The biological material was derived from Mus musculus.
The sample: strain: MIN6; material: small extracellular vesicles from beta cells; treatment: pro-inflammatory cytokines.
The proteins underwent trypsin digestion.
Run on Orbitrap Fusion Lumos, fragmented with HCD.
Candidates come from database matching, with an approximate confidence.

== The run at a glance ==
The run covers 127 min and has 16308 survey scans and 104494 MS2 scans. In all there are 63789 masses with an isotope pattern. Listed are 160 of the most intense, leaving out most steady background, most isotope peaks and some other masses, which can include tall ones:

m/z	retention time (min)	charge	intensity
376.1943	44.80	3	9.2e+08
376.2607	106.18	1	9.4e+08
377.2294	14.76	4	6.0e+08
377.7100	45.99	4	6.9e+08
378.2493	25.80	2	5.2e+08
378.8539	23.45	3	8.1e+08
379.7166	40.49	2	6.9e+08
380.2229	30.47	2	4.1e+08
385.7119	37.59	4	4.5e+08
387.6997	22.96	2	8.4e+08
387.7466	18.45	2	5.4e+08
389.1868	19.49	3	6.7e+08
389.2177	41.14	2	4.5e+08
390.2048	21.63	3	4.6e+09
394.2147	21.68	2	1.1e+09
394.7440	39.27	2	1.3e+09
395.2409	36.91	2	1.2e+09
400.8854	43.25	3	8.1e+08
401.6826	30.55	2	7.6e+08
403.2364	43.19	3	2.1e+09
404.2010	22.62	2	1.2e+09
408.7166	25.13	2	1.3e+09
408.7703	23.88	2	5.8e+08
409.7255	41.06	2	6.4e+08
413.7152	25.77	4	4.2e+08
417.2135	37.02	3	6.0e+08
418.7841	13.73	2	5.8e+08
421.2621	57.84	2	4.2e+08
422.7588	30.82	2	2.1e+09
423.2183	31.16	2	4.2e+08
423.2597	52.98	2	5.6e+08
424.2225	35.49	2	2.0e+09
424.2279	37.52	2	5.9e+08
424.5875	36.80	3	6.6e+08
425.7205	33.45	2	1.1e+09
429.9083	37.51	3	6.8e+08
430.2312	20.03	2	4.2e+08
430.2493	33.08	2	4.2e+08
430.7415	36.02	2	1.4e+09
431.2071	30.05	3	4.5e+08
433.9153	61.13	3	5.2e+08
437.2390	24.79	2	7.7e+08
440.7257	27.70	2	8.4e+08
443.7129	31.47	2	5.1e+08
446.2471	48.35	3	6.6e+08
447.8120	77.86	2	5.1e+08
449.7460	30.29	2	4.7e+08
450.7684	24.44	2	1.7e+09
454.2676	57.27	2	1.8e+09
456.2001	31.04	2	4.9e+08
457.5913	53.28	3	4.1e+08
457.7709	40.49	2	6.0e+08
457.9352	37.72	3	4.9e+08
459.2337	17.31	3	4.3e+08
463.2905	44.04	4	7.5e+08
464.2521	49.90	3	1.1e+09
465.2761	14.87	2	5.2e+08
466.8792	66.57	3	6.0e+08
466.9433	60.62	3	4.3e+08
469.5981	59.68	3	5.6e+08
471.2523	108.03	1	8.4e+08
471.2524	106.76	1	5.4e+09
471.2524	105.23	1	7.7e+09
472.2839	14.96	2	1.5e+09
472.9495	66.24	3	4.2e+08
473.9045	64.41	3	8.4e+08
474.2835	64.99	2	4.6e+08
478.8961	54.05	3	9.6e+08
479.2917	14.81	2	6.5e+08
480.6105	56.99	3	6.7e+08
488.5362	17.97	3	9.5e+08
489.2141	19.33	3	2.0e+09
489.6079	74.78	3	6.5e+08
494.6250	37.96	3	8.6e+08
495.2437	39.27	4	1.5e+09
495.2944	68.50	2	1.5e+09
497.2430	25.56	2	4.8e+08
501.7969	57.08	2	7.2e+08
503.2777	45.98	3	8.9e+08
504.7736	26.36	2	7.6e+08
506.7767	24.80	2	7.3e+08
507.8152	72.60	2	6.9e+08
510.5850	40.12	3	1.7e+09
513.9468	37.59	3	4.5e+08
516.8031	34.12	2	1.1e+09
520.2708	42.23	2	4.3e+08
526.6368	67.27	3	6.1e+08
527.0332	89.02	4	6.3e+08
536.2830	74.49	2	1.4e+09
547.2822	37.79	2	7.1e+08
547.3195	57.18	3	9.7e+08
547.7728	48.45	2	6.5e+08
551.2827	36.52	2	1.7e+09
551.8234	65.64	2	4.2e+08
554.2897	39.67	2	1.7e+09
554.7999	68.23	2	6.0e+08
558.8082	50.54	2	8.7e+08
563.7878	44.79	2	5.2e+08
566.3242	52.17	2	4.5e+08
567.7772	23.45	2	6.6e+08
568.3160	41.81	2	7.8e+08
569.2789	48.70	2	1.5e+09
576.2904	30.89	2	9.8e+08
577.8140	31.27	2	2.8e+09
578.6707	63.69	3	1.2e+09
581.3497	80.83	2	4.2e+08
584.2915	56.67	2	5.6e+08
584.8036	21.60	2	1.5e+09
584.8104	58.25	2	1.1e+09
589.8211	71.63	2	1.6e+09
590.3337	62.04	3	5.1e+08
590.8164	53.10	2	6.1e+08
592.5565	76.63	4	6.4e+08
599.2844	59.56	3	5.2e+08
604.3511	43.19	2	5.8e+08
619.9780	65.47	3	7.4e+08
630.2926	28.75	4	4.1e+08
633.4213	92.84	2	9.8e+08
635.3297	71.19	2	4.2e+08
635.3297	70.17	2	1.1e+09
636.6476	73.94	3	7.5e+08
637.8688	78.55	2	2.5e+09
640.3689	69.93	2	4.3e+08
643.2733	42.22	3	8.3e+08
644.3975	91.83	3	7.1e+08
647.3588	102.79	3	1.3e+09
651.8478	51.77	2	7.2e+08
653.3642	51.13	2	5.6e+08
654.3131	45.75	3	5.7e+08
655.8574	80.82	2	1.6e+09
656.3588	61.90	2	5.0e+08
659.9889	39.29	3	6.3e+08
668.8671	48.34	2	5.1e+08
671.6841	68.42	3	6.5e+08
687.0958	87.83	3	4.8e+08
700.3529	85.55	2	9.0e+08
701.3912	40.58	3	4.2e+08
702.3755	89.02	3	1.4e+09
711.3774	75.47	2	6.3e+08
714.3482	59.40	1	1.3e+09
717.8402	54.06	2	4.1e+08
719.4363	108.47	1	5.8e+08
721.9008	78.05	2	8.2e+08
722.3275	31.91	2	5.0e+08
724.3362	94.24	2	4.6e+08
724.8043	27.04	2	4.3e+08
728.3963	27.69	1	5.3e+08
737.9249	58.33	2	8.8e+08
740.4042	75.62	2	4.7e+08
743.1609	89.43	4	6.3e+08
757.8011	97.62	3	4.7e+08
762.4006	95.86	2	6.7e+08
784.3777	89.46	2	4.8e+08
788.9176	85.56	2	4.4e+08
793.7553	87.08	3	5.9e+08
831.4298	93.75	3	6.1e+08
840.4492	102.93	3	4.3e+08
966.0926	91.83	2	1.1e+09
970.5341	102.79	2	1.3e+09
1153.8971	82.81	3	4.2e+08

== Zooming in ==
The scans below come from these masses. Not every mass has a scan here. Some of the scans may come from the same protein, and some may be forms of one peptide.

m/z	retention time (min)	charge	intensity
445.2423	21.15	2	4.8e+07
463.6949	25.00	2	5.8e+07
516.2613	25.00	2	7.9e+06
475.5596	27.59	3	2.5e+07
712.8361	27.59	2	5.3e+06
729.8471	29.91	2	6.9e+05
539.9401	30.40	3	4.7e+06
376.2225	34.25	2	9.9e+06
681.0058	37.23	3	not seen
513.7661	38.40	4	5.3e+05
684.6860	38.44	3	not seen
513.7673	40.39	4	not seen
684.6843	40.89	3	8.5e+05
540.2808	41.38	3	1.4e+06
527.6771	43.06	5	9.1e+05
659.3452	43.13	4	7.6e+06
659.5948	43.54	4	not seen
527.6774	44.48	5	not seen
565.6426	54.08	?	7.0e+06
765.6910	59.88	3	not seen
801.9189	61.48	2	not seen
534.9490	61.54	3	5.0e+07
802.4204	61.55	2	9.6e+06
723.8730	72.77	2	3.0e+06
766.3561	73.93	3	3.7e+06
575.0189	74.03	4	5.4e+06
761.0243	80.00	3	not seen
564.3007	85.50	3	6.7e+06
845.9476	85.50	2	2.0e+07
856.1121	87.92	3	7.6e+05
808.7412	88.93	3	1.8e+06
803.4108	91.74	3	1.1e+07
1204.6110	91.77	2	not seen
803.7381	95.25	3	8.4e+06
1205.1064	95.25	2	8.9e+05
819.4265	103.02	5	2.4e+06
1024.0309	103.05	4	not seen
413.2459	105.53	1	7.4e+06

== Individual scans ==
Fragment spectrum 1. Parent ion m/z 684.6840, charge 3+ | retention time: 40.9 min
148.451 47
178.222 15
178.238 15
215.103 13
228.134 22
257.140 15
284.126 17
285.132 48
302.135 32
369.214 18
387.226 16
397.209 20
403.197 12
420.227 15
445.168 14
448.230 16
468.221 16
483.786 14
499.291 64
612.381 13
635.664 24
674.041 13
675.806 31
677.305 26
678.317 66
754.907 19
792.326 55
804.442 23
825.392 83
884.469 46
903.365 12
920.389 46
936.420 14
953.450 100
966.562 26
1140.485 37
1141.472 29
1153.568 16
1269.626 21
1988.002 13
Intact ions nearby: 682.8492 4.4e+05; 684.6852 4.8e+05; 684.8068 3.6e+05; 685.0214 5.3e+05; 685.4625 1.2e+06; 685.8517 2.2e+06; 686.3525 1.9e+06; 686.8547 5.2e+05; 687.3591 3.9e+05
Peaks accounted for: y5 at 499.291; y6 +I at 612.381; y9 +PEK at 966.562; y9 2+ at 483.786; y15 2+ at 754.907; y16 2+ +V at 804.442; y17 2+ +C(+57.02) at 884.469; y18 3+ +H at 635.664; b2 +FH at 285.132; b3 +C(+57.02) at 445.168; b18 2+ at 953.450; a2 at 257.140
Match: FHC(+57.02)VGGSVQNPEKIPPTGK, probability 90%

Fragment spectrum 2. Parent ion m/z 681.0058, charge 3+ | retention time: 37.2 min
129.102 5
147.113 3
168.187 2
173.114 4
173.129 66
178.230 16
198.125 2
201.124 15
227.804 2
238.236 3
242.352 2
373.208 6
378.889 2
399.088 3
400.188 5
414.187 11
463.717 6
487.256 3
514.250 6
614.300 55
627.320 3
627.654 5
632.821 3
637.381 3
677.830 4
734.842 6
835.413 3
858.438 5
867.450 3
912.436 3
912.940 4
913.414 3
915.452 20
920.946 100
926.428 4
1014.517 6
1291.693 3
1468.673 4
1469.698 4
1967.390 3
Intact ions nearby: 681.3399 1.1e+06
Peaks accounted for: y1 +K at 147.113; y3 +PE at 373.208; y4 +N at 487.256; y8 at 858.438; y9 +G at 915.452; y10 +V at 1014.517; y16 2+ at 920.946; y16 3+ at 614.300; b2 +TV at 201.124; b7 at 867.450; b8 2+ +C(+57.02) at 514.250; y1-H2O at 129.102; y16-NH3 2+ at 912.436; a2 at 173.129; y16-NH3 2+ isotope at 912.940
Match: TVPERFHC(+57.02)VGGSVQNPEK, probability 90%

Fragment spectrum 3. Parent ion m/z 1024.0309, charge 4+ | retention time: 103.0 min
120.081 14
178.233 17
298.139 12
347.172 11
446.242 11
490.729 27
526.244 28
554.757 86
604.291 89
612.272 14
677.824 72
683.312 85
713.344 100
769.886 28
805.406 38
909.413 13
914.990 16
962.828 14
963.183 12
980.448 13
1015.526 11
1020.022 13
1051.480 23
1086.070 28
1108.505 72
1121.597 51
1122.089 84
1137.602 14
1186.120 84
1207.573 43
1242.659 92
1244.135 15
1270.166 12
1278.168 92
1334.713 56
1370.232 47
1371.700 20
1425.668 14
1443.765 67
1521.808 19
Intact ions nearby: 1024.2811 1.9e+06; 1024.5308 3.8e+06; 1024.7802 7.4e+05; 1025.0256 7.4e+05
Peaks accounted for: y15 2+ at 914.990; y18 2+ +NLD at 1086.070; y19 2+ +A at 1121.597; y20 2+ +E at 1186.120; y21 2+ +L at 1242.659; y22 2+ +A at 1278.168; y23 2+ +L at 1334.713; y24 2+ +A at 1370.232; y25 2+ +F at 1443.765; y27 2+ +GV at 1521.808; y31 3+ at 1137.602; b7 at 612.272; b8 +A at 683.312; b10 +PE at 909.413; b11 +A at 980.448; b11 2+ at 490.729; b12 +A at 1051.480; b12 2+ at 526.244; b13 +G at 1108.505; b13 2+ at 554.757; b14 +V at 1207.573; b14 2+ at 604.291; b15 2+ +F at 677.824; b16 +A at 1425.668; b16 2+ at 713.344; b17 2+ +L at 769.886; b18 2+ +A at 805.406; int. APE at 298.139; imm. F at 120.081; y19 2+ isotope at 1122.089
Match: HSGTSAAAPEAAGVFALALEANLDLTWRDMQHLTVLTSK, probability 90%

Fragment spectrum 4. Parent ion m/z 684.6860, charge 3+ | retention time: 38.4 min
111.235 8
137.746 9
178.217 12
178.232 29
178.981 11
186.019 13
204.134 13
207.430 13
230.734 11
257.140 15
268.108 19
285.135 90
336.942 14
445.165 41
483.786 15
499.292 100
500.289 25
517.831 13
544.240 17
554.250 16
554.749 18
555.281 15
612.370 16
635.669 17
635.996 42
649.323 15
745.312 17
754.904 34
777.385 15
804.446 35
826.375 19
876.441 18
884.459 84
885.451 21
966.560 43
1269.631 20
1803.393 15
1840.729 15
Same precursor as scan 1, but 2 min earlier. Shared peaks include scan 1's b3, y5, y6, y9, y9 2+, y15 2+, y16 2+ and y17 2+.
Peaks accounted for: y2 +GK at 204.134; y5 +PPT at 499.292; y6 +I at 612.370; y9 +PEK at 966.560; y9 2+ at 483.786; y15 2+ at 754.904; y16 2+ +V at 804.446; y17 2+ +C(+57.02) at 884.459; b2 +FH at 285.135; b3 +C(+57.02) at 445.165; b4 +V at 544.240; b7 +GGS at 745.312; b14 2+ at 777.385; b8-H2O at 826.375; a2 at 257.140
Match: FHC(+57.02)VGGSVQNPEKIPPTGK, probability 90%

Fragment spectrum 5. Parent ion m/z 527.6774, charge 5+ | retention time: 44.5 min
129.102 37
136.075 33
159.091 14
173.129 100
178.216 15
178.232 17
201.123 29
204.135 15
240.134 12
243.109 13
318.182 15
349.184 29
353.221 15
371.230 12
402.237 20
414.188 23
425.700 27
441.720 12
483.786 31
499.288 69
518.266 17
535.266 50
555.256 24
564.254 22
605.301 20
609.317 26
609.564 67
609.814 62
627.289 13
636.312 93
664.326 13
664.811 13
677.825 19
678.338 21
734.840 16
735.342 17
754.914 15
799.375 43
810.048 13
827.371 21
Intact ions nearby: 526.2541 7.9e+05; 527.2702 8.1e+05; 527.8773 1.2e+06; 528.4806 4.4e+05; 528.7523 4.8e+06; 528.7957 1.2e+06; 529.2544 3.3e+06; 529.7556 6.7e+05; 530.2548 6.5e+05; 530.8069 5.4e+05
Relative to scan 4, the neutral mass is about 582.31 Da heavier. Recurring here: that scan's y2, y5, y9 2+ and y15 2+.
Peaks accounted for: y2 +GK at 204.135; y4 +PT at 402.237; y5 +P at 499.288; y9 2+ at 483.786; y15 2+ at 754.914; b2 +TV at 201.123; y1-H2O at 129.102; b9-NH3 2+ at 555.256; a2 at 173.129; int. EKI-H2O at 353.221; int. EKI at 371.230
Match: TVPERFHC(+57.02)VGGSVQNPEKIPPTGK, probability 90%

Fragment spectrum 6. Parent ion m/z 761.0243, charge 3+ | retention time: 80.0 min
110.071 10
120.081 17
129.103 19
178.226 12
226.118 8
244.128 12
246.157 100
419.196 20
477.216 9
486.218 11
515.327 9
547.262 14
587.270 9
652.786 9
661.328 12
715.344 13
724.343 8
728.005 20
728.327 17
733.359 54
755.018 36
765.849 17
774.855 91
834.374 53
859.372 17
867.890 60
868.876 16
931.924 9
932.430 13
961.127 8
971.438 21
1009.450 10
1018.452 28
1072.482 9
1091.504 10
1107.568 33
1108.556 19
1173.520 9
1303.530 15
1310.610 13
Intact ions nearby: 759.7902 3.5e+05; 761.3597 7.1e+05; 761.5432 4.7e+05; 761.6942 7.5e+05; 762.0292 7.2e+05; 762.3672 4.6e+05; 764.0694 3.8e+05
Peaks accounted for: y2 +AR at 246.157; y7 at 834.374; y8 +H at 971.438; y8 2+ at 486.218; y9 +T at 1072.482; y10 +T at 1173.520; y10 2+ at 587.270; y11 2+ +M at 652.786; y14 2+ +WPF at 867.890; y15 2+ +K at 931.924; y18 2+ +GFD at 1091.504; b4 at 419.196; b6 +KW at 733.359; b11 at 1310.610; b12 2+ +H at 724.343; b13 2+ +T at 774.855; b17 2+ at 1018.452; y8-H2O 2+ at 477.216; y14-NH3 2+ at 859.372; b6-H2O at 715.344; b13-H2O 2+ at 765.849; b17-H2O 2+ at 1009.450; a2 at 129.103; prec-H2O 3+ at 755.018; int. DK at 244.128; imm. H at 110.071; imm. F at 120.081; y15 2+ isotope at 932.430
Match: VGFDKWPFMTTHTWGEDAR, probability 99%

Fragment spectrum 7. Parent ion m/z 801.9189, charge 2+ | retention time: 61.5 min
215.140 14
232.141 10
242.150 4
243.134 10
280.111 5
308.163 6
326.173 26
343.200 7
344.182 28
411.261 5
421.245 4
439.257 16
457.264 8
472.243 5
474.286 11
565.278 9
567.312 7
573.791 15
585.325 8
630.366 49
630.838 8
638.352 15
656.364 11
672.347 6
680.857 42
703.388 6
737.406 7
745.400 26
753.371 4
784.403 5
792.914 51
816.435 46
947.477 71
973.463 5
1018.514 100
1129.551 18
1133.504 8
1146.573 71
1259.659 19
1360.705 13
Peaks accounted for: y2 +GR at 232.141; y6 at 630.366; y7 +D at 745.400; y8 +A at 816.435; y9 +M at 947.477; y10 +A at 1018.514; y11 +Q at 1146.573; y11 2+ at 573.791; y12 +L at 1259.659; y13 +T at 1360.705; y13 2+ at 680.857; y14 2+ +L at 737.406; b2 +EL at 243.134; b3 +T at 344.182; b4 +L at 457.264; b5 +Q at 585.325; b6 +A at 656.364; b9 +MAD at 973.463; b11 +GV at 1129.551; y11-NH3 2+ at 565.278; y13-NH3 2+ at 672.347; b3-H2O at 326.173; b4-H2O at 439.257; b5-H2O at 567.312; b6-H2O at 638.352; a2 at 215.140; prec-H2O 2+ at 792.914; int. LQ at 242.150; int. TLQ at 343.200
Match: ELTLQAMADGVNKGR, probability 99%

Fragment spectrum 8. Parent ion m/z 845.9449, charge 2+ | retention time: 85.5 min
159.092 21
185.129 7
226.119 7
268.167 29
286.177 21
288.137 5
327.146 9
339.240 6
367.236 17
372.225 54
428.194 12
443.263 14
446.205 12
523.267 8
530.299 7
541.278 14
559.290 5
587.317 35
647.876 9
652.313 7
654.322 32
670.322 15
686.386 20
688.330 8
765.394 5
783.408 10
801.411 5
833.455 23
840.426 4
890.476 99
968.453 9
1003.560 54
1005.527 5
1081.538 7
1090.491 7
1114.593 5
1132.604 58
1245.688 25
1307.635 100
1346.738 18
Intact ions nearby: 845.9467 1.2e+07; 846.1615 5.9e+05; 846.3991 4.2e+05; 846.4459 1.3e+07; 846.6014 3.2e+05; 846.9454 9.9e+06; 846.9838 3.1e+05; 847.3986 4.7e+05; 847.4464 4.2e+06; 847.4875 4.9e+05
Peaks accounted for: y3 +PQK at 372.225; y4 +A at 443.263; y5 +S at 530.299; y6 +G at 587.317; y7 +V at 686.386; y8 +F at 833.455; y9 +G at 890.476; y10 +L at 1003.560; y11 +E at 1132.604; y12 +L at 1245.688; y13 +T at 1346.738; b4 at 446.205; b5 +L at 559.290; b6 +E at 688.330; b7 +L at 801.411; y11-H2O at 1114.593; b3-H2O at 327.146; b4-H2O at 428.194; b5-H2O at 541.278; b6-H2O at 670.322; b7-H2O at 783.408; b8-H2O at 840.426; int. PQ at 226.119; int. TW at 288.137; imm. W at 159.092
Match: GTWTLELGFVGSAPQK, probability 99%
Probable co-eluting peptide: ALTVPELTQQMFDAK [z=2] - b2 at 185.129; b3 at 286.177; y8 at 968.453; y9 at 1081.538; y11 at 1307.635

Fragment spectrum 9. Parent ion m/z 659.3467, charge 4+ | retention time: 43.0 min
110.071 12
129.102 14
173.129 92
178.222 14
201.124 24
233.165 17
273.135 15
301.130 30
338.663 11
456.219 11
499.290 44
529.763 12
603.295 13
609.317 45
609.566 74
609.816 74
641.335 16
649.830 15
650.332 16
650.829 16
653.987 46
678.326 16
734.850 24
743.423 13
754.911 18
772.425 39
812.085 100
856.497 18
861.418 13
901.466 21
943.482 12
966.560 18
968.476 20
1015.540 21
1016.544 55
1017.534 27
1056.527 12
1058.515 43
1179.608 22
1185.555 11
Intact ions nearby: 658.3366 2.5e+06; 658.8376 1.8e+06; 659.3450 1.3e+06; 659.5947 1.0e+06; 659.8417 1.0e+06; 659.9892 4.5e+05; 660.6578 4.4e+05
The same neutral mass as scan 5, in a different charge state, but 2 min earlier. The peaks in common include scan 5's b2, y5 and y15 2+.
Peaks accounted for: y5 at 499.290; y9 at 966.560; y15 2+ at 754.911; y22 3+ at 812.085; y22 4+ at 609.317; b2 +TV at 201.124; y1-H2O at 129.102; a2 at 173.129; imm. H at 110.071; y22 4+ isotope at 609.566; y22 4+ 2nd isotope at 609.816
Match: TVPERFHC(+57.02)VGGSVQNPEKIPPTGK, probability 60%

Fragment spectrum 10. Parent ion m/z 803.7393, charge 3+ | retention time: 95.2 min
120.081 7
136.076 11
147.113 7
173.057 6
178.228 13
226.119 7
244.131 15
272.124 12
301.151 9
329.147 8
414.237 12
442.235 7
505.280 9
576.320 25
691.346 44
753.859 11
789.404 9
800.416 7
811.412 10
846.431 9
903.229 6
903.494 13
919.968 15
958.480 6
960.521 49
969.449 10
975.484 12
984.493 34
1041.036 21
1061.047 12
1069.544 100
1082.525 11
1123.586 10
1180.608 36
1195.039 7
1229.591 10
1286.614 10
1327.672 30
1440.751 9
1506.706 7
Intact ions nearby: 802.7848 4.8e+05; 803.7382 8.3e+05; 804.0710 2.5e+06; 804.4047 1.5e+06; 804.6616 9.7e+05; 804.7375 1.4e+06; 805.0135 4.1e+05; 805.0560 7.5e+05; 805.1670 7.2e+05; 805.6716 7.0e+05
Peaks accounted for: y1 +K at 147.113; y5 at 505.280; y6 +A at 576.320; y7 +D at 691.346; y9 +VL at 903.494; y10 +G at 960.521; y11 +Y at 1123.586; y12 +G at 1180.608; y13 +F at 1327.672; y14 +L at 1440.751; y15 2+ +H at 789.404; y16 2+ +N at 846.431; y17 2+ +F at 919.968; y18 2+ +E at 984.493; y19 2+ +L at 1041.036; y20 2+ +G at 1069.544; b2 +N(+0.98)G at 173.057; b3 +V at 272.124; b4 +G at 329.147; b5 +L at 442.235; b9 at 969.449; b10 +L at 1082.525; b11 +F at 1229.591; b12 +G at 1286.614; b14 +YG at 1506.706; b14 2+ at 753.859; y18-H2O 2+ at 975.484; y20-NH3 2+ at 1061.047; a3 at 244.131; a4 at 301.151; a5 at 414.237; imm. F at 120.081; imm. Y at 136.076
Match: N(+0.98)GVGLEFNHLFGYGVLDAGAMVK, probability 95%

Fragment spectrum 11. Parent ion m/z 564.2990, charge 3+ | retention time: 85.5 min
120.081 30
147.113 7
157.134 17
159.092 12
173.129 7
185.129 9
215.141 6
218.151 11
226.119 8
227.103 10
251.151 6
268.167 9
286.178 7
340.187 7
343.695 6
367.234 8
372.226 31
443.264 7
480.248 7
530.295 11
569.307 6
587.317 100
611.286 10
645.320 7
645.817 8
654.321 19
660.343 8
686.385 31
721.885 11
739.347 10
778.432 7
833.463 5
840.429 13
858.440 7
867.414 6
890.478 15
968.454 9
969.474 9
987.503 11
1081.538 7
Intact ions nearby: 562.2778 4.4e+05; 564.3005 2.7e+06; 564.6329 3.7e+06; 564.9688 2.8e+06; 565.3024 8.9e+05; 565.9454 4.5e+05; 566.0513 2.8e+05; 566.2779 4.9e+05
Same neutral mass as scan 8, at another charge and at about the same time. Shared peaks include scan 8's y3, y4, y5, y6, y7, y8 and y9.
Peaks accounted for: y1 +K at 147.113; y3 +PQ at 372.226; y4 +A at 443.264; y5 +S at 530.295; y6 +G at 587.317; y7 +V at 686.385; y7 2+ at 343.695; y8 +F at 833.463; y9 +G at 890.478; b8 at 858.440; y6-H2O at 569.307; b8-H2O at 840.429; b9-H2O at 987.503; int. TL at 215.141; int. PQ at 226.119; imm. F at 120.081; imm. W at 159.092
Match: GTWTLELGFVGSAPQK, probability 99%
Probable co-eluting peptide: ALTVPELTQQMFDAK [z=3] - b2 at 185.129; y2 at 218.151; b3 at 286.178; y4 at 480.248; y5 at 611.286; y6 at 739.347; y8 at 968.454; y9 at 1081.538

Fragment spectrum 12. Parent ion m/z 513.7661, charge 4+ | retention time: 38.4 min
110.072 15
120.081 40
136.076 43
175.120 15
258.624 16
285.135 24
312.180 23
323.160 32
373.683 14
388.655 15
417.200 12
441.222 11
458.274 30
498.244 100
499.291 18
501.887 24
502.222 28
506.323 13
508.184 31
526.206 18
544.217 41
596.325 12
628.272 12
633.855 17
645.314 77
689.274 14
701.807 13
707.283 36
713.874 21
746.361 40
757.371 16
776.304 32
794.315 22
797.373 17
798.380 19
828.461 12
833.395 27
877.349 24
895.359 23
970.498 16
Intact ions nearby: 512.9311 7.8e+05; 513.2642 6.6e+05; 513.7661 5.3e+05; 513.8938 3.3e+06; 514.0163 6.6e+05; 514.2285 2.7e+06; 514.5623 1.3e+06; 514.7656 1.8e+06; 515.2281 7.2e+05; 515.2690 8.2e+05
Peaks accounted for: y5 at 499.291; b2 +FH at 285.135; y11-NH3 2+ at 596.325; imm. H at 110.072; imm. F at 120.081
Match: FHC(+57.02)VGGSVQNPEKIPPTGK, probability 60%
Probable co-eluting peptide: HFDGSYSTFGEHR [z=3] - y1 at 175.120; y2 at 312.180; y3 at 441.222; y4 at 498.244; b5 at 544.217; y5 at 645.314; b6 at 707.283; y6 at 746.361; b7 at 794.315; y7 at 833.395; b8 at 895.359

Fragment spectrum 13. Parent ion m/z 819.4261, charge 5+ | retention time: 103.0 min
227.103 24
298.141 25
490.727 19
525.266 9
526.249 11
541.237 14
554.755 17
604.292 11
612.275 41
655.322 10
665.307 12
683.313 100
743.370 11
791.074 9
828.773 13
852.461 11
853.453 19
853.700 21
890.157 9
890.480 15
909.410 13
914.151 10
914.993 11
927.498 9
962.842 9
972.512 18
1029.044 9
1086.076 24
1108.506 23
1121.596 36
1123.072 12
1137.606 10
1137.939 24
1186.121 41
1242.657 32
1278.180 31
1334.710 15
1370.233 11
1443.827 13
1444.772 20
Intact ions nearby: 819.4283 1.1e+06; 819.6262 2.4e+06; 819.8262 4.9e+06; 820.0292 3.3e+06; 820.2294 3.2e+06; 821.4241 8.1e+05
Same neutral mass as scan 3, at another charge and at about the same time. The peaks in common include scan 3's y18 2+, y19 2+, y20 2+, y21 2+, y22 2+, y23 2+, y24 2+ and y31 3+.
Peaks accounted for: y15 2+ at 914.993; y16 2+ +D at 972.512; y17 2+ +L at 1029.044; y18 2+ +N at 1086.076; y19 2+ +A at 1121.596; y20 2+ +E at 1186.121; y20 3+ at 791.074; y21 2+ +L at 1242.657; y21 3+ at 828.773; y22 2+ +A at 1278.180; y22 3+ at 852.461; y23 2+ +L at 1334.710; y23 3+ at 890.157; y24 2+ +A at 1370.233; y25 3+ +F at 962.842; y31 3+ at 1137.606; b6 at 541.237; b7 +A at 612.275; b8 +A at 683.313; b10 +PE at 909.410; b11 2+ +A at 490.727; b12 2+ +A at 526.249; b13 +G at 1108.506; b13 2+ at 554.755; b14 2+ +V at 604.292; b8-H2O at 665.307; a8 at 655.322; int. PE at 227.103; int. APE at 298.141; int. PEAAGV at 525.266; y31 3+ isotope at 1137.939
Match: HSGTSAAAPEAAGVFALALEANLDLTWRDMQHLTVLTSK, probability 90%

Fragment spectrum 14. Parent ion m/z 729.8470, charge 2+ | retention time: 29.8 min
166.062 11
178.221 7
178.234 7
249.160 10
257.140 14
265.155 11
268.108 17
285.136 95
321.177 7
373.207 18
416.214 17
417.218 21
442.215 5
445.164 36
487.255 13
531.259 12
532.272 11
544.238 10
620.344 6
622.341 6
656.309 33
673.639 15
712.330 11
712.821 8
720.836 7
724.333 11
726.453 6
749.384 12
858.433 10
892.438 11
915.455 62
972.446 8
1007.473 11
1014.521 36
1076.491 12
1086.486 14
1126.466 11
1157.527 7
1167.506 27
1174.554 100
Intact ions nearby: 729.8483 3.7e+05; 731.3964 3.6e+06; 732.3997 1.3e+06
Compared with scan 2, the neutral mass is about 582.32 Da lighter. Shared peaks include that scan's y3, y4, y8, y9 and y10. Shifted by that mass: scan 2's b7 to 285.136 (b2 here).
Peaks accounted for: y3 +PEK at 373.207; y4 +N at 487.255; y8 at 858.433; y9 +G at 915.455; y10 +V at 1014.521; y11 +C(+57.02) at 1174.554; y12 2+ +H at 656.309; b2 +FH at 285.136; b3 +C(+57.02) at 445.164; b4 +V at 544.238; b9 at 972.446; b10 +N at 1086.486; y11-NH3 at 1157.527; a2 at 257.140; prec-H2O 2+ at 720.836
Match: FHC(+57.02)VGGSVQNPEK, probability 99%

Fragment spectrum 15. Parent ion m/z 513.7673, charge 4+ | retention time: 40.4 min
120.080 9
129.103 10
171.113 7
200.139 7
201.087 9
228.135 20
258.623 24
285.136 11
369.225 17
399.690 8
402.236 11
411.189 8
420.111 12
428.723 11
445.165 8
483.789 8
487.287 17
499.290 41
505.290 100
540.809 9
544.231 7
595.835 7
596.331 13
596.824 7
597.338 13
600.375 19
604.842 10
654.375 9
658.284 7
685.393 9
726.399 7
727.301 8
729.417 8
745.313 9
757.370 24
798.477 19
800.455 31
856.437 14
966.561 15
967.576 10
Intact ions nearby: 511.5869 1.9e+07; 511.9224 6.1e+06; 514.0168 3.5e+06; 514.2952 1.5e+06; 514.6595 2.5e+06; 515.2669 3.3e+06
Same neutral mass as scan 4, in a different charge state, but 2 min later. Recurring here: that scan's b2, b3, b4, b7, y5, y9 and y9 2+.
Peaks accounted for: y4 at 402.236; y5 +P at 499.290; y9 at 966.561; y9 2+ at 483.789; y10 2+ +N at 540.809; y11 2+ +Q at 604.842; y12 2+ +V at 654.375; y14 2+ +GS at 726.399; b2 +FH at 285.136; b3 +C(+57.02) at 445.165; b4 +V at 544.231; b6 +GG at 658.284; b7 +S at 745.313; y1-H2O at 129.103; y11-H2O 2+ at 595.835; y11-NH3 2+ at 596.331; b7-H2O at 727.301; imm. F at 120.080
Match: FHC(+57.02)VGGSVQNPEKIPPTGK, probability 99%
Probable co-eluting peptide: QVAELGSPVK [z=2] - b2 at 228.135; y5 at 487.287; y6 at 600.375; y7 at 729.417; y8 at 800.455

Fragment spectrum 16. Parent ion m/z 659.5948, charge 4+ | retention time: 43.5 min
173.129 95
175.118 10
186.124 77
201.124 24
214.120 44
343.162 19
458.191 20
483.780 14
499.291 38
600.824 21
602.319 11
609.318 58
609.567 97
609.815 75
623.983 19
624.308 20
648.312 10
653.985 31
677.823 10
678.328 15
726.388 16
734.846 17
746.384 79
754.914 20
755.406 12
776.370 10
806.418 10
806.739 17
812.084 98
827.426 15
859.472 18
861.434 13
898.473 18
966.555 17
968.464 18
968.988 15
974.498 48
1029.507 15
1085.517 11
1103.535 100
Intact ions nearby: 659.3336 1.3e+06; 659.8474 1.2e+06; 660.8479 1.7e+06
Peaks accounted for: y5 at 499.291; y9 at 966.555; y9 2+ at 483.780; y14 2+ at 726.388; y15 2+ +G at 754.914; y22 3+ at 812.084; b2 +TV at 201.124; b8 3+ at 343.162; y2-H2O at 186.124; y15-NH3 2+ at 746.384; a2 at 173.129; int. VGG at 214.120
Match: TVPERFHC(+57.02)VGGSVQNPEKIPPTGK at M+1, probability 80%

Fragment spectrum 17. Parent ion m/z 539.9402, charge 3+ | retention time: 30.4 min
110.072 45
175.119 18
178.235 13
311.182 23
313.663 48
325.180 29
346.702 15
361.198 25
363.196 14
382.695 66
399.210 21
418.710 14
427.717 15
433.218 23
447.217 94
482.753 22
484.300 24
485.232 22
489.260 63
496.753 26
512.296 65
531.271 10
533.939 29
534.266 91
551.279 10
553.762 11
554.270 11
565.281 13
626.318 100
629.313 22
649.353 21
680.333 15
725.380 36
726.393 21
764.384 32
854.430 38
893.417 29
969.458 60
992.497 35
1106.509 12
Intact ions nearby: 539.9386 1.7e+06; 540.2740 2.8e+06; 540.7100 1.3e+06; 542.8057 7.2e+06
Peaks accounted for: y1 +R at 175.119; y2 +W at 361.198; y3 +Q at 489.260; y4 +H at 626.318; y4 2+ at 313.663; y5 +V at 725.380; y5 2+ at 363.196; y6 +E at 854.430; y6 2+ at 427.717; y7 +D at 969.458; y7 2+ at 485.232; y8 +H at 1106.509; y8 2+ at 553.762; b3 +RNQ at 399.210; b4 +L at 512.296; b5 +H at 649.353; b5 2+ at 325.180; b6 +D at 764.384; b6 2+ at 382.695; b7 +E at 893.417; b7 2+ at 447.217; b8 +V at 992.497; b8 2+ at 496.753; b9 2+ +H at 565.281; b10 2+ +Q at 629.313; y6-H2O 2+ at 418.710; a4 at 484.300; prec-H2O 3+ at 533.939; prec-NH3 3+ at 534.266; imm. H at 110.072
Match: RNQLHDEVHQWR, probability 99%

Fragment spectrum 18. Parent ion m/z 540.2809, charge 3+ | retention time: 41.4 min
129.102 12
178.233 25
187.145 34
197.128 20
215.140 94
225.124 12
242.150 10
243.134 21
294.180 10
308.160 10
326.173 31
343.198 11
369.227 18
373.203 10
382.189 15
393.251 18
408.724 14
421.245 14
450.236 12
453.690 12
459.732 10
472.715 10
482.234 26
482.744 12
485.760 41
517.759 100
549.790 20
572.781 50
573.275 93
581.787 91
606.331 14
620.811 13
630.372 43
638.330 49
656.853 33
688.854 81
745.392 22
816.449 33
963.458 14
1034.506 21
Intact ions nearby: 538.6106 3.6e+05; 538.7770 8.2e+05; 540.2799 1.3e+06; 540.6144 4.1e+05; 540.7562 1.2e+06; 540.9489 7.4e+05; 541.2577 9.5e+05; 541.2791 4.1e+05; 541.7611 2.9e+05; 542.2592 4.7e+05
Against scan 7, the neutral mass is about 16.00 Da heavier. Shared peaks include scan 7's b2, y6 and y7. Moved by the same mass, divided by the ion's charge: that scan's y9 to 963.458, y10 to 1034.506, y11 2+ to 581.787, y13 2+ to 688.854.
Peaks accounted for: y6 at 630.372; y7 +D at 745.392; y7 2+ at 373.203; y8 2+ +A at 408.724; y9 +M(+15.99) at 963.458; y9 2+ at 482.234; y10 +A at 1034.506; y10 2+ at 517.759; y11 2+ +Q at 581.787; y12 2+ +L at 638.330; y13 2+ +T at 688.854; b2 +EL at 243.134; y9-CH4SO 2+ at 450.236; y10-CH4SO 2+ at 485.760; y11-CH4SO 2+ at 549.790; y11-H2O 2+ at 572.781; y11-NH3 2+ at 573.275; y12-CH4SO 2+ at 606.331; y13-CH4SO 2+ at 656.853; b2-H2O at 225.124; b3-H2O at 326.173; a2 at 215.140; int. LQ at 242.150; int. TLQ at 343.198
Match: ELTLQAM(+15.99)ADGVNKGR, probability 99%

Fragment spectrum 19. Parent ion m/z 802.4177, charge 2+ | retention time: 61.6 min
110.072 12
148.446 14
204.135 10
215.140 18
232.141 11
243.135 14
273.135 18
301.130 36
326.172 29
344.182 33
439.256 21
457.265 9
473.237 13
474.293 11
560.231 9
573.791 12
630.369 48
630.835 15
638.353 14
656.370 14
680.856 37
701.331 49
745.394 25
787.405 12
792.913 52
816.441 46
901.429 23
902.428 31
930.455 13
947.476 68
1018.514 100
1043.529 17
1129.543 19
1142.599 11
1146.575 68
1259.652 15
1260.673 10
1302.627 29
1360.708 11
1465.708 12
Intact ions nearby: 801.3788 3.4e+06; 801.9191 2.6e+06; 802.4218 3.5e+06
Peaks accounted for: y2 +GR at 232.141; y6 at 630.369; y7 +D at 745.394; y8 +A at 816.441; y9 +M at 947.476; y10 +A at 1018.514; y11 +Q at 1146.575; y11 2+ at 573.791; y12 +L at 1259.652; y13 +T at 1360.708; y13 2+ at 680.856; b2 +EL at 243.135; b3 +T at 344.182; b4 +L at 457.265; b6 +QA at 656.370; b7 +M at 787.405; y9-NH3 at 930.455; b3-H2O at 326.172; b4-H2O at 439.256; b6-H2O at 638.353; a2 at 215.140; prec-H2O 2+ at 792.913
Match: ELTLQAMADGVNKGR at M+1, probability 98%

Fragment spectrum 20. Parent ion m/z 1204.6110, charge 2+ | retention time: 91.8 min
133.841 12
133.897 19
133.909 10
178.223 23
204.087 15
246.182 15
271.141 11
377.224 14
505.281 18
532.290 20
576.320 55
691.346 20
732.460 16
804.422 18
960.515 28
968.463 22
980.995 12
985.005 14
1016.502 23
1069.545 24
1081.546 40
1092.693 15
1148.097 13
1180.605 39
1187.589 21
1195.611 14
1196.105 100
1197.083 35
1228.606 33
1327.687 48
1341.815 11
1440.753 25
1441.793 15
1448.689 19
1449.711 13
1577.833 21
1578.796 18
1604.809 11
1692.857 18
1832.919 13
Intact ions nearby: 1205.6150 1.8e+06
Compared with scan 10, this peptide measures about 0.99 Da lighter. Recurring here: scan 10's y5, y6, y7, y10, y12, y13, y14 and y20 2+. Moved by the same mass: scan 10's b3 to 271.141, b9 to 968.463, b10 to 1081.546, b11 to 1228.606.
Peaks accounted for: y2 +VK at 246.182; y3 +M at 377.224; y5 +GA at 505.281; y6 +A at 576.320; y7 +D at 691.346; y8 +L at 804.422; y10 +GV at 960.515; y12 +GY at 1180.605; y13 +F at 1327.687; y14 +L at 1440.753; y15 +H at 1577.833; y20 2+ at 1069.545; b3 +NGV at 271.141; b9 at 968.463; b10 +L at 1081.546; b11 +F at 1228.606; b13 +GY at 1448.689; b15 +GV at 1604.809; b17 +LD at 1832.919; b19 2+ +AG at 980.995; b20 2+ +A at 1016.502; prec-H2O 2+ at 1195.611; prec-NH3 2+ at 1196.105
Match: NGVGLEFNHLFGYGVLDAGAMVK, probability 99%

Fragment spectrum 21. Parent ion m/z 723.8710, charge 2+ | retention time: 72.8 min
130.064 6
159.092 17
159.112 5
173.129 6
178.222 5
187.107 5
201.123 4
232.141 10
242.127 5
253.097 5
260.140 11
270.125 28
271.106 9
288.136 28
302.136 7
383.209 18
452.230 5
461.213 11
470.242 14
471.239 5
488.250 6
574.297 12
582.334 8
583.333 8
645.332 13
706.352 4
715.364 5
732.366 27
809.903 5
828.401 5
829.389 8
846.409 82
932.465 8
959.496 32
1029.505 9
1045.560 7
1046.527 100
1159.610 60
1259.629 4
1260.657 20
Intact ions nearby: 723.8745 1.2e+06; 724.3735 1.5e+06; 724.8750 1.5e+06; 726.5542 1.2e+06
Peaks accounted for: y2 +GR at 232.141; y4 +ND at 461.213; y5 +I at 574.297; y6 +A at 645.332; y7 +S at 732.366; y8 +N at 846.409; y9 +I at 959.496; y10 +S at 1046.527; y11 +I at 1159.610; y12 +T at 1260.657; b2 +WT at 288.136; b4 +IS at 488.250; y8-H2O at 828.401; y8-NH3 at 829.389; y10-NH3 at 1029.505; b2-H2O at 270.125; b3-H2O at 383.209; b4-H2O at 470.242; a2 at 260.140; int. IS-CO at 173.129; int. IS at 201.123; imm. W at 159.092
Match: WTISINSAINDGR, probability 99%

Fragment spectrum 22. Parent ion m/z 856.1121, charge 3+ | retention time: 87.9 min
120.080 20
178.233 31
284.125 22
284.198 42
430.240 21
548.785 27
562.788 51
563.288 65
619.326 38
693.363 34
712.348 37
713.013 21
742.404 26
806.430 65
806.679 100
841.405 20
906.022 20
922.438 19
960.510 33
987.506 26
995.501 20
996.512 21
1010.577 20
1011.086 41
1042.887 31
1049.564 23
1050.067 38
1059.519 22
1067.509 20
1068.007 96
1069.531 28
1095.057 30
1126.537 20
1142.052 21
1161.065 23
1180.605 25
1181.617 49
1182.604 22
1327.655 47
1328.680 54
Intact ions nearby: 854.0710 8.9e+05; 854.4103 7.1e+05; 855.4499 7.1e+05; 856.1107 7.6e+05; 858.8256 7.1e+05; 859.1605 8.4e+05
Peaks accounted for: y10 at 960.510; y12 +GY at 1180.605; y13 +F at 1327.655; y20 2+ at 1069.531; b9 at 987.506; b10 2+ +H at 562.788; b11 2+ +L at 619.326; imm. F at 120.080; b10 2+ isotope at 563.288; y12 isotope at 1181.617
Match: RNGVGLEFNHLFGYGVLDAGAMVK at M+2, probability 80%

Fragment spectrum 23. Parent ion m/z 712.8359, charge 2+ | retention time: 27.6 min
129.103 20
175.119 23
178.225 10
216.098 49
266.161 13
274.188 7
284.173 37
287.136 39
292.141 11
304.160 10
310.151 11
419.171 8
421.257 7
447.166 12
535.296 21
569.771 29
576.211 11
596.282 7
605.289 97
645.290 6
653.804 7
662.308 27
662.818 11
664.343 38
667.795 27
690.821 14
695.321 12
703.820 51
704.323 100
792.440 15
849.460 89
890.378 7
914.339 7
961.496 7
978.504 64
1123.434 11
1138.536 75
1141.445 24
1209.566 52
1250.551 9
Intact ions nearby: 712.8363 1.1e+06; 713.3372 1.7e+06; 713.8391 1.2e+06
Peaks accounted for: y1 +R at 175.119; y2 +V at 274.188; y3 +F at 421.257; y4 +N at 535.296; y5 +E at 664.343; y6 +K at 792.440; y7 +G at 849.460; y8 +E at 978.504; y9 +C(+57.02) at 1138.536; y9 2+ at 569.771; y10 +A at 1209.566; y10 2+ at 605.289; y11 2+ +N at 662.308; b2 +TN at 216.098; b3 +A at 287.136; b4 +C(+57.02) at 447.166; b5 +E at 576.211; b8 +GKE at 890.378; b11 +NFV at 1250.551; y10-H2O 2+ at 596.282; y11-NH3 2+ at 653.804; a4 at 419.171; prec-NH3 2+ at 704.323
Match: TNAC(+57.02)EGKENFVR, probability 99%

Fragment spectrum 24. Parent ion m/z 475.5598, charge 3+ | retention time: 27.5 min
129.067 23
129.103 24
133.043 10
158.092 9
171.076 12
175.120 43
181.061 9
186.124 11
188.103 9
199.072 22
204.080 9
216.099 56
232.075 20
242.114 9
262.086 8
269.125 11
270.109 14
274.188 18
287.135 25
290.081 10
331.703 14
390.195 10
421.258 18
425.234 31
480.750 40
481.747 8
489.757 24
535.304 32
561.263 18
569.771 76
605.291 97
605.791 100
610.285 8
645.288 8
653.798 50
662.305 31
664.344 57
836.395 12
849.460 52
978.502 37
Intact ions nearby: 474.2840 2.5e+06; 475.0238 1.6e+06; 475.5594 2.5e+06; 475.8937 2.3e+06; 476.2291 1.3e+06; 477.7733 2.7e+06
Same neutral mass as scan 23, in a different charge state and at about the same time. Shared peaks include scan 23's y2, y3, y4, y5, y7, y8, y9 2+ and y10 2+.
Peaks accounted for: y1 +R at 175.120; y2 +V at 274.188; y3 +F at 421.258; y4 +N at 535.304; y5 +E at 664.344; y7 +GK at 849.460; y7 2+ at 425.234; y8 +E at 978.502; y8 2+ at 489.757; y9 2+ +C(+57.02) at 569.771; y10 2+ +A at 605.291; b2 +TN at 216.099; b3 +A at 287.135; y1-NH3 at 158.092; y8-H2O 2+ at 480.750; y9-NH3 2+ at 561.263; y11-NH3 2+ at 653.798; b2-NH3 at 199.072; b3-H2O at 269.125; b3-NH3 at 270.109; a2 at 188.103; int. GK at 186.124; int. AC(+57.02)-CO at 204.080; int. AC(+57.02) at 232.075; int. C(+57.02)E-CO at 262.086; int. C(+57.02)E at 290.081; imm. C(cam) at 133.043; y10 2+ isotope at 605.791
Match: TNAC(+57.02)EGKENFVR, probability 99%

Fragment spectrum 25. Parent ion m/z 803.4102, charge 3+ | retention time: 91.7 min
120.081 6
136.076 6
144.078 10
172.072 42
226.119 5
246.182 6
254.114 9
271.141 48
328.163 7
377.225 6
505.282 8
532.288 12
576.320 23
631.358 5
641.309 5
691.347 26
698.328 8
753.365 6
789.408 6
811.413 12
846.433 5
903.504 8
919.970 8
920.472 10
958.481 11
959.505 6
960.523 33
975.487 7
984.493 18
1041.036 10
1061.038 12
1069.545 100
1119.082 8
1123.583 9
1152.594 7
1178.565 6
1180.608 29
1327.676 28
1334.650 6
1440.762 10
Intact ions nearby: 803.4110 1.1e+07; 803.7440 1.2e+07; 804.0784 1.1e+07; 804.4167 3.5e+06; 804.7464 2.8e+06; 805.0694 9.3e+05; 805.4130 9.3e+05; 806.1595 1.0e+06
Same neutral mass as scan 20, in a different charge state and at about the same time. The peaks in common include that scan's y5, y6, y7, y10, y12, y13, y14 and y20 2+.
Peaks accounted for: y2 +VK at 246.182; y3 +M at 377.225; y5 +GA at 505.282; y6 +A at 576.320; y7 +D at 691.347; y9 +VL at 903.504; y10 +G at 960.523; y11 +Y at 1123.583; y12 +G at 1180.608; y13 +F at 1327.676; y14 +L at 1440.762; y15 2+ +H at 789.408; y16 2+ +N at 846.433; y17 2+ +F at 919.970; y18 2+ +E at 984.493; y19 2+ +L at 1041.036; y20 2+ +G at 1069.545; y21 2+ +V at 1119.082; b2 +NG at 172.072; b3 +V at 271.141; b4 +G at 328.163; b14 2+ at 753.365; y18-H2O 2+ at 975.487; y20-NH3 2+ at 1061.038; b3-NH3 at 254.114; a2 at 144.078; imm. F at 120.081; imm. Y at 136.076; y17 2+ isotope at 920.472
Match: NGVGLEFNHLFGYGVLDAGAMVK, probability 99%

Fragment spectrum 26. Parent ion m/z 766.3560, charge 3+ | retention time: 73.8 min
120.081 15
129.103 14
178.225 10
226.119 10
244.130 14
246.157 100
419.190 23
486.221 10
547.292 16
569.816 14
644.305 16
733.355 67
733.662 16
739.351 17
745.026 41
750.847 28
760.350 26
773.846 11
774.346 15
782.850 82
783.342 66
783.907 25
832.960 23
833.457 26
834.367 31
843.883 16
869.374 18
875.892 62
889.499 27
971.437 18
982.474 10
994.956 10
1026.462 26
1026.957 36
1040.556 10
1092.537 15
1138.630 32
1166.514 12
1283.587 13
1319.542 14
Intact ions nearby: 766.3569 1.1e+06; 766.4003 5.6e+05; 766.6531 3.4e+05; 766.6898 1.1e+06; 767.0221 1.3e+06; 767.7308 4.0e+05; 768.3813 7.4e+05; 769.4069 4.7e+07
Compared with scan 6, this peptide measures about 16.00 Da heavier. Shared peaks include scan 6's b4, b6, y2, y7, y8 and y8 2+. Moved by the same mass, divided by the ion's charge: scan 6's b17 2+ to 1026.462.
Peaks accounted for: y2 +AR at 246.157; y7 at 834.367; y8 +H at 971.437; y8 2+ at 486.221; y13 2+ at 782.850; b4 at 419.190; b5 +K at 547.292; b6 +W at 733.355; b14 2+ at 875.892; b17 2+ +GED at 1026.462; y13-CH4SO 2+ at 750.847; b13-H2O 2+ at 773.846; b13-NH3 2+ at 774.346; a2 at 129.103; prec-CH4SO 3+ at 745.026; prec-H2O 3+ at 760.350; int. DK at 244.130; imm. F at 120.081; b17 2+ isotope at 1026.957
Match: VGFDKWPFM(+15.99)TTHTWGEDAR, probability 90%

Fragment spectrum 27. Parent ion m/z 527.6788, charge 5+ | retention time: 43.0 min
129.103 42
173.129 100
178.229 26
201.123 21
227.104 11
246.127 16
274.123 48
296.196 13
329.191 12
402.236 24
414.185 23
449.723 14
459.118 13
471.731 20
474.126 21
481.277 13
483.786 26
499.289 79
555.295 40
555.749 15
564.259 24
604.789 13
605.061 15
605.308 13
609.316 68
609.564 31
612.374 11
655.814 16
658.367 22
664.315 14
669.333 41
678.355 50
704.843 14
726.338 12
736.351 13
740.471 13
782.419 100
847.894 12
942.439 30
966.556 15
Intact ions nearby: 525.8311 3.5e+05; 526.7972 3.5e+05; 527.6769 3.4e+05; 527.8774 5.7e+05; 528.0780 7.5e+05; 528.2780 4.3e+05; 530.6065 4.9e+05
The same precursor as scan 5, but 2 min earlier. Shared peaks include scan 5's b2, y4, y5 and y9 2+.
Peaks accounted for: y4 at 402.236; y5 +P at 499.289; y6 +I at 612.374; y7 +K at 740.471; y9 +PE at 966.556; y9 2+ at 483.786; b2 +TV at 201.123; b12 2+ at 664.315; y1-H2O at 129.103; y5-H2O at 481.277; b13-H2O 2+ at 704.843; a2 at 173.129
Match: TVPERFHC(+57.02)VGGSVQNPEKIPPTGK, probability 90%

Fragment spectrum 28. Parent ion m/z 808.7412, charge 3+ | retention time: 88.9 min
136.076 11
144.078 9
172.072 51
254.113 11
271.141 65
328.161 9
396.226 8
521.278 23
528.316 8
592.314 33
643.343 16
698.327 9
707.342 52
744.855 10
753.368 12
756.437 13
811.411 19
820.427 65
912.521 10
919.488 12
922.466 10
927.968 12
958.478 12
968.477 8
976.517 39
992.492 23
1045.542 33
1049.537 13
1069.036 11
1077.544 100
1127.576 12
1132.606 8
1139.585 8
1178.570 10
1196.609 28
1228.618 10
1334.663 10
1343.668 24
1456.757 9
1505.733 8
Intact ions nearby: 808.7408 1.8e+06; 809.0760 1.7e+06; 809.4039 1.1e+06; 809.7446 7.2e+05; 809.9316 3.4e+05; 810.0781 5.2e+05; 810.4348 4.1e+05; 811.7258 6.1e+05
Against scan 25, this peptide measures about 15.99 Da heavier. Recurring here: that scan's b2, b3, b4 and b14 2+. Moved by the same mass: that scan's y5 to 521.278, y6 to 592.314, y7 to 707.342, y9 to 919.488, y10 to 976.517.
Peaks accounted for: y5 at 521.278; y6 +A at 592.314; y7 +D at 707.342; y8 +L at 820.427; y9 +V at 919.488; y10 +G at 976.517; y11 +Y at 1139.585; y12 +G at 1196.609; y13 +F at 1343.668; y14 +L at 1456.757; y17 2+ +FNH at 927.968; y18 2+ +E at 992.492; y20 2+ +GL at 1077.544; b2 +NG at 172.072; b3 +V at 271.141; b4 +G at 328.161; b11 at 1228.618; b14 +GYG at 1505.733; b14 2+ at 753.368; y6-CH4SO at 528.316; y7-CH4SO at 643.343; y10-CH4SO at 912.521; y12-CH4SO at 1132.606; y20-CH4SO 2+ at 1045.542; y20-NH3 2+ at 1069.036; b3-NH3 at 254.113; b14-NH3 2+ at 744.855; a2 at 144.078; imm. Y at 136.076
Match: NGVGLEFNHLFGYGVLDAGAM(+15.99)VK, probability 99%

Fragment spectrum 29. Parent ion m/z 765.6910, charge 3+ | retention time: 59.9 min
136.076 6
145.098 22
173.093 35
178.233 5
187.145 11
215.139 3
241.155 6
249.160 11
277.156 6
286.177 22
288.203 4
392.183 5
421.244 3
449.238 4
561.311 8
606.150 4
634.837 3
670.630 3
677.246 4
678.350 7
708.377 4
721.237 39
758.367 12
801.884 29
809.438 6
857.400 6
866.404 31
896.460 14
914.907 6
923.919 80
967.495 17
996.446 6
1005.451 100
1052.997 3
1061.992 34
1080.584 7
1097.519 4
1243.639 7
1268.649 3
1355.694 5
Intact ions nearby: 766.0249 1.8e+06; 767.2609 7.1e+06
Peaks accounted for: y5 at 561.311; y6 +F at 708.377; y8 +ST at 896.460; y9 +A at 967.495; y10 +L at 1080.584; y12 2+ +ST at 634.837; y13 +S at 1355.694; y13 2+ at 678.350; y14 2+ +C(+57.02) at 758.367; y15 2+ +S at 801.884; y16 2+ +E at 866.404; y17 2+ +D at 923.919; y18 2+ +Y at 1005.451; y19 2+ +L at 1061.992; y20 2+ +A at 1097.519; b2 +TA at 173.093; b3 +L at 286.177; b4 +Y at 449.238; y16-H2O 2+ at 857.400; y17-H2O 2+ at 914.907; y18-H2O 2+ at 996.446; a2 at 145.098; a4 at 421.244; int. TL-CO at 187.145; int. TL at 215.139; int. LY-CO at 249.160; int. LY at 277.156; int. LYD at 392.183; imm. Y at 136.076
Match: TALYDESC(+57.02)SSTLASTFSNGRK, probability 99%

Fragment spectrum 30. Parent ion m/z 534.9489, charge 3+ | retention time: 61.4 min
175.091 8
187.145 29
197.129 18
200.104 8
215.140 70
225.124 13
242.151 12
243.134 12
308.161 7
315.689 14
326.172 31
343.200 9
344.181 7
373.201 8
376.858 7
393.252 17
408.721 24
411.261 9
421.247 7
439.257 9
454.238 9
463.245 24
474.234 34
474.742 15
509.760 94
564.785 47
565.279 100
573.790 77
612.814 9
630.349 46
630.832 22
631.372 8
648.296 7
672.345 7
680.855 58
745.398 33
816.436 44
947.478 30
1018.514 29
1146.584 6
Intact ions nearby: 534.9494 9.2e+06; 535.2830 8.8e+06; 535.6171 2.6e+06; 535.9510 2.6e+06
The same neutral mass as scan 7, in a different charge state and at about the same time. The peaks in common include scan 7's b2, b3, y7, y8, y9, y10, y11 2+ and y13 2+.
Peaks accounted for: y6 2+ at 315.689; y7 +D at 745.398; y7 2+ at 373.201; y8 +A at 816.436; y8 2+ at 408.721; y9 +M at 947.478; y10 +A at 1018.514; y10 2+ at 509.760; y11 2+ +Q at 573.790; y13 2+ +TL at 680.855; y13 3+ at 454.238; b2 +EL at 243.134; b3 +T at 344.181; y11-H2O 2+ at 564.785; y11-NH3 2+ at 565.279; y13-NH3 2+ at 672.345; b2-H2O at 225.124; b3-H2O at 326.172; b4-H2O at 439.257; a2 at 215.140; int. QA at 200.104; int. LQ at 242.151; int. TLQ at 343.200
Match: ELTLQAMADGVNKGR, probability 99%

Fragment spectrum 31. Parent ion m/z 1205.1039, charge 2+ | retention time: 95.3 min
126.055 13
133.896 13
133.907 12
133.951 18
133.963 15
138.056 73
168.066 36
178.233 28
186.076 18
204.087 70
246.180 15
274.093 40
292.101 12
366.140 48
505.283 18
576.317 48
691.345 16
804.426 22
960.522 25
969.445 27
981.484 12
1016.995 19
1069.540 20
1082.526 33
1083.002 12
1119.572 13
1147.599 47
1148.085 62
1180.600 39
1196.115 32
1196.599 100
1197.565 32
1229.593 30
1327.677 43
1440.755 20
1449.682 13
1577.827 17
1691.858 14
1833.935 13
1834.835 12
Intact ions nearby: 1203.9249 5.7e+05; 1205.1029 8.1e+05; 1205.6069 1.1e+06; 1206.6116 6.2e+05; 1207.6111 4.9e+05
The same neutral mass as scan 10, in a different charge state and at about the same time. The peaks in common include scan 10's y5, y6, y7, y10, y12, y13, y14 and y20 2+.
Peaks accounted for: y2 +VK at 246.180; y5 +GAM at 505.283; y6 +A at 576.317; y7 +D at 691.345; y8 +L at 804.426; y10 +GV at 960.522; y12 +GY at 1180.600; y13 +F at 1327.677; y14 +L at 1440.755; y15 +H at 1577.827; y16 +N at 1691.858; y20 2+ at 1069.540; y22 2+ +GV at 1147.599; b9 at 969.445; b10 +L at 1082.526; b11 +F at 1229.593; b13 +GY at 1449.682; b19 2+ at 981.484; b20 2+ +A at 1016.995; prec-NH3 2+ at 1196.599
Match: N(+0.98)GVGLEFNHLFGYGVLDAGAMVK, probability 70%

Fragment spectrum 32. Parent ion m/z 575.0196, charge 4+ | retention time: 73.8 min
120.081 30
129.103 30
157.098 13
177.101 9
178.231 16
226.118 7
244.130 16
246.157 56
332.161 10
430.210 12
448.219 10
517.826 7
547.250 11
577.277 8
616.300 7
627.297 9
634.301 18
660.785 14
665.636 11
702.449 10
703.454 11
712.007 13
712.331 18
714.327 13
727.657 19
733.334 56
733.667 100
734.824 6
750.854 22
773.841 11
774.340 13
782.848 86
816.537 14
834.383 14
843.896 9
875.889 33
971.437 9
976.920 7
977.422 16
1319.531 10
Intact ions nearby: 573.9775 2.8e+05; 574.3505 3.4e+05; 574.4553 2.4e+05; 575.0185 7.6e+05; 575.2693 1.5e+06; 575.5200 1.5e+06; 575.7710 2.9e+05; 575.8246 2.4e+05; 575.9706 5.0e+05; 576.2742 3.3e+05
The same neutral mass as scan 26, in a different charge state and at about the same time. Recurring here: that scan's y2, y7, y8 and y13 2+.
Peaks accounted for: y2 +AR at 246.157; y5 +GED at 547.250; y6 +W at 733.334; y7 +T at 834.383; y8 +H at 971.437; y11 2+ +M(+15.99)TT at 660.785; y13 2+ +PF at 782.848; y17 3+ at 714.327; b2 +VG at 157.098; y13-CH4SO 2+ at 750.854; y13-H2O 2+ at 773.841; a2 at 129.103; int. DK at 244.130; int. DKW at 430.210; int. GFDK at 448.219; int. FDKW at 577.277; imm. F at 120.081; y13-H2O 2+ isotope at 774.340
Match: VGFDKWPFM(+15.99)TTHTWGEDAR, probability 90%

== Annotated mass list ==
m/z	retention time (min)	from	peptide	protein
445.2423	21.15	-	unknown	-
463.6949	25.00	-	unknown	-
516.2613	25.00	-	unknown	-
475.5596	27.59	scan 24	TNAC(+57.02)EGKENFVR	Pcsk2
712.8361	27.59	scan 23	TNAC(+57.02)EGKENFVR	Pcsk2
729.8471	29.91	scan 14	FHC(+57.02)VGGSVQNPEK	Pcsk2
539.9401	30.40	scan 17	RNQLHDEVHQWR	Pcsk2
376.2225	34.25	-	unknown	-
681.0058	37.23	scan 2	TVPERFHC(+57.02)VGGSVQNPEK	Pcsk2
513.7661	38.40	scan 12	FHC(+57.02)VGGSVQNPEKIPPTGK (uncertain)	Pcsk2, if the peptide is right
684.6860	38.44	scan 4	FHC(+57.02)VGGSVQNPEKIPPTGK	Pcsk2
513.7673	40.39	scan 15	FHC(+57.02)VGGSVQNPEKIPPTGK	Pcsk2
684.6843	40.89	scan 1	FHC(+57.02)VGGSVQNPEKIPPTGK	Pcsk2
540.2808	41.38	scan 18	ELTLQAM(+15.99)ADGVNKGR	Pcsk2
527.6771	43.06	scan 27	TVPERFHC(+57.02)VGGSVQNPEKIPPTGK	Pcsk2
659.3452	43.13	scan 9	TVPERFHC(+57.02)VGGSVQNPEKIPPTGK (uncertain)	Pcsk2, if the peptide is right
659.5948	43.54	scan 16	TVPERFHC(+57.02)VGGSVQNPEKIPPTGK at M+1 (uncertain)	Pcsk2, if the peptide is right
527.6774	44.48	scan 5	TVPERFHC(+57.02)VGGSVQNPEKIPPTGK	Pcsk2
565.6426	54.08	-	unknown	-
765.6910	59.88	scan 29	TALYDESC(+57.02)SSTLASTFSNGRK	Pcsk2
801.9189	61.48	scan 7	ELTLQAMADGVNKGR	Pcsk2
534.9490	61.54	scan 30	ELTLQAMADGVNKGR	Pcsk2
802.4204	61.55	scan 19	ELTLQAMADGVNKGR at M+1	Pcsk2
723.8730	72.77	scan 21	WTISINSAINDGR	Pcsk2
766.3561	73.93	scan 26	VGFDKWPFM(+15.99)TTHTWGEDAR	Pcsk2
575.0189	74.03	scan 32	VGFDKWPFM(+15.99)TTHTWGEDAR	Pcsk2
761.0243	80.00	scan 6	VGFDKWPFMTTHTWGEDAR	Pcsk2
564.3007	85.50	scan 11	GTWTLELGFVGSAPQK	Pcsk2
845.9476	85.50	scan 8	GTWTLELGFVGSAPQK	Pcsk2
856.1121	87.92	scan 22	RNGVGLEFNHLFGYGVLDAGAMVK at M+2 (uncertain)	Pcsk2, if the peptide is right
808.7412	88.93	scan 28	NGVGLEFNHLFGYGVLDAGAM(+15.99)VK	Pcsk2
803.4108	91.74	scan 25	NGVGLEFNHLFGYGVLDAGAMVK	Pcsk2
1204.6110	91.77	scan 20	NGVGLEFNHLFGYGVLDAGAMVK	Pcsk2
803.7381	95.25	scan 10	N(+0.98)GVGLEFNHLFGYGVLDAGAMVK	Pcsk2
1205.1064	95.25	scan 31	N(+0.98)GVGLEFNHLFGYGVLDAGAMVK (uncertain)	Pcsk2, if the peptide is right
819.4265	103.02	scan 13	HSGTSAAAPEAAGVFALALEANLDLTWRDMQHLTVLTSK	Pcsk2
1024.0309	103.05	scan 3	HSGTSAAAPEAAGVFALALEANLDLTWRDMQHLTVLTSK	Pcsk2
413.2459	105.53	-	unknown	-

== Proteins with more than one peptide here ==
- Scans 1, 2, 3, 4, 5, 6, 7, 8, 10, 11, 13, 14, 15, 17, 18, 19, 20, 21, 23, 24, 25, 26, 27, 28, 29, 30 and 32: 13 peptides of Neuroendocrine convertase 2 (Pcsk2, P21661). These scans cover residues 282-296, 326-359, 379-429, 431-453, 460-483, 490-501 and 546-580 of its 637 residues. Scans 9, 12, 16, 22 and 31 may belong here too.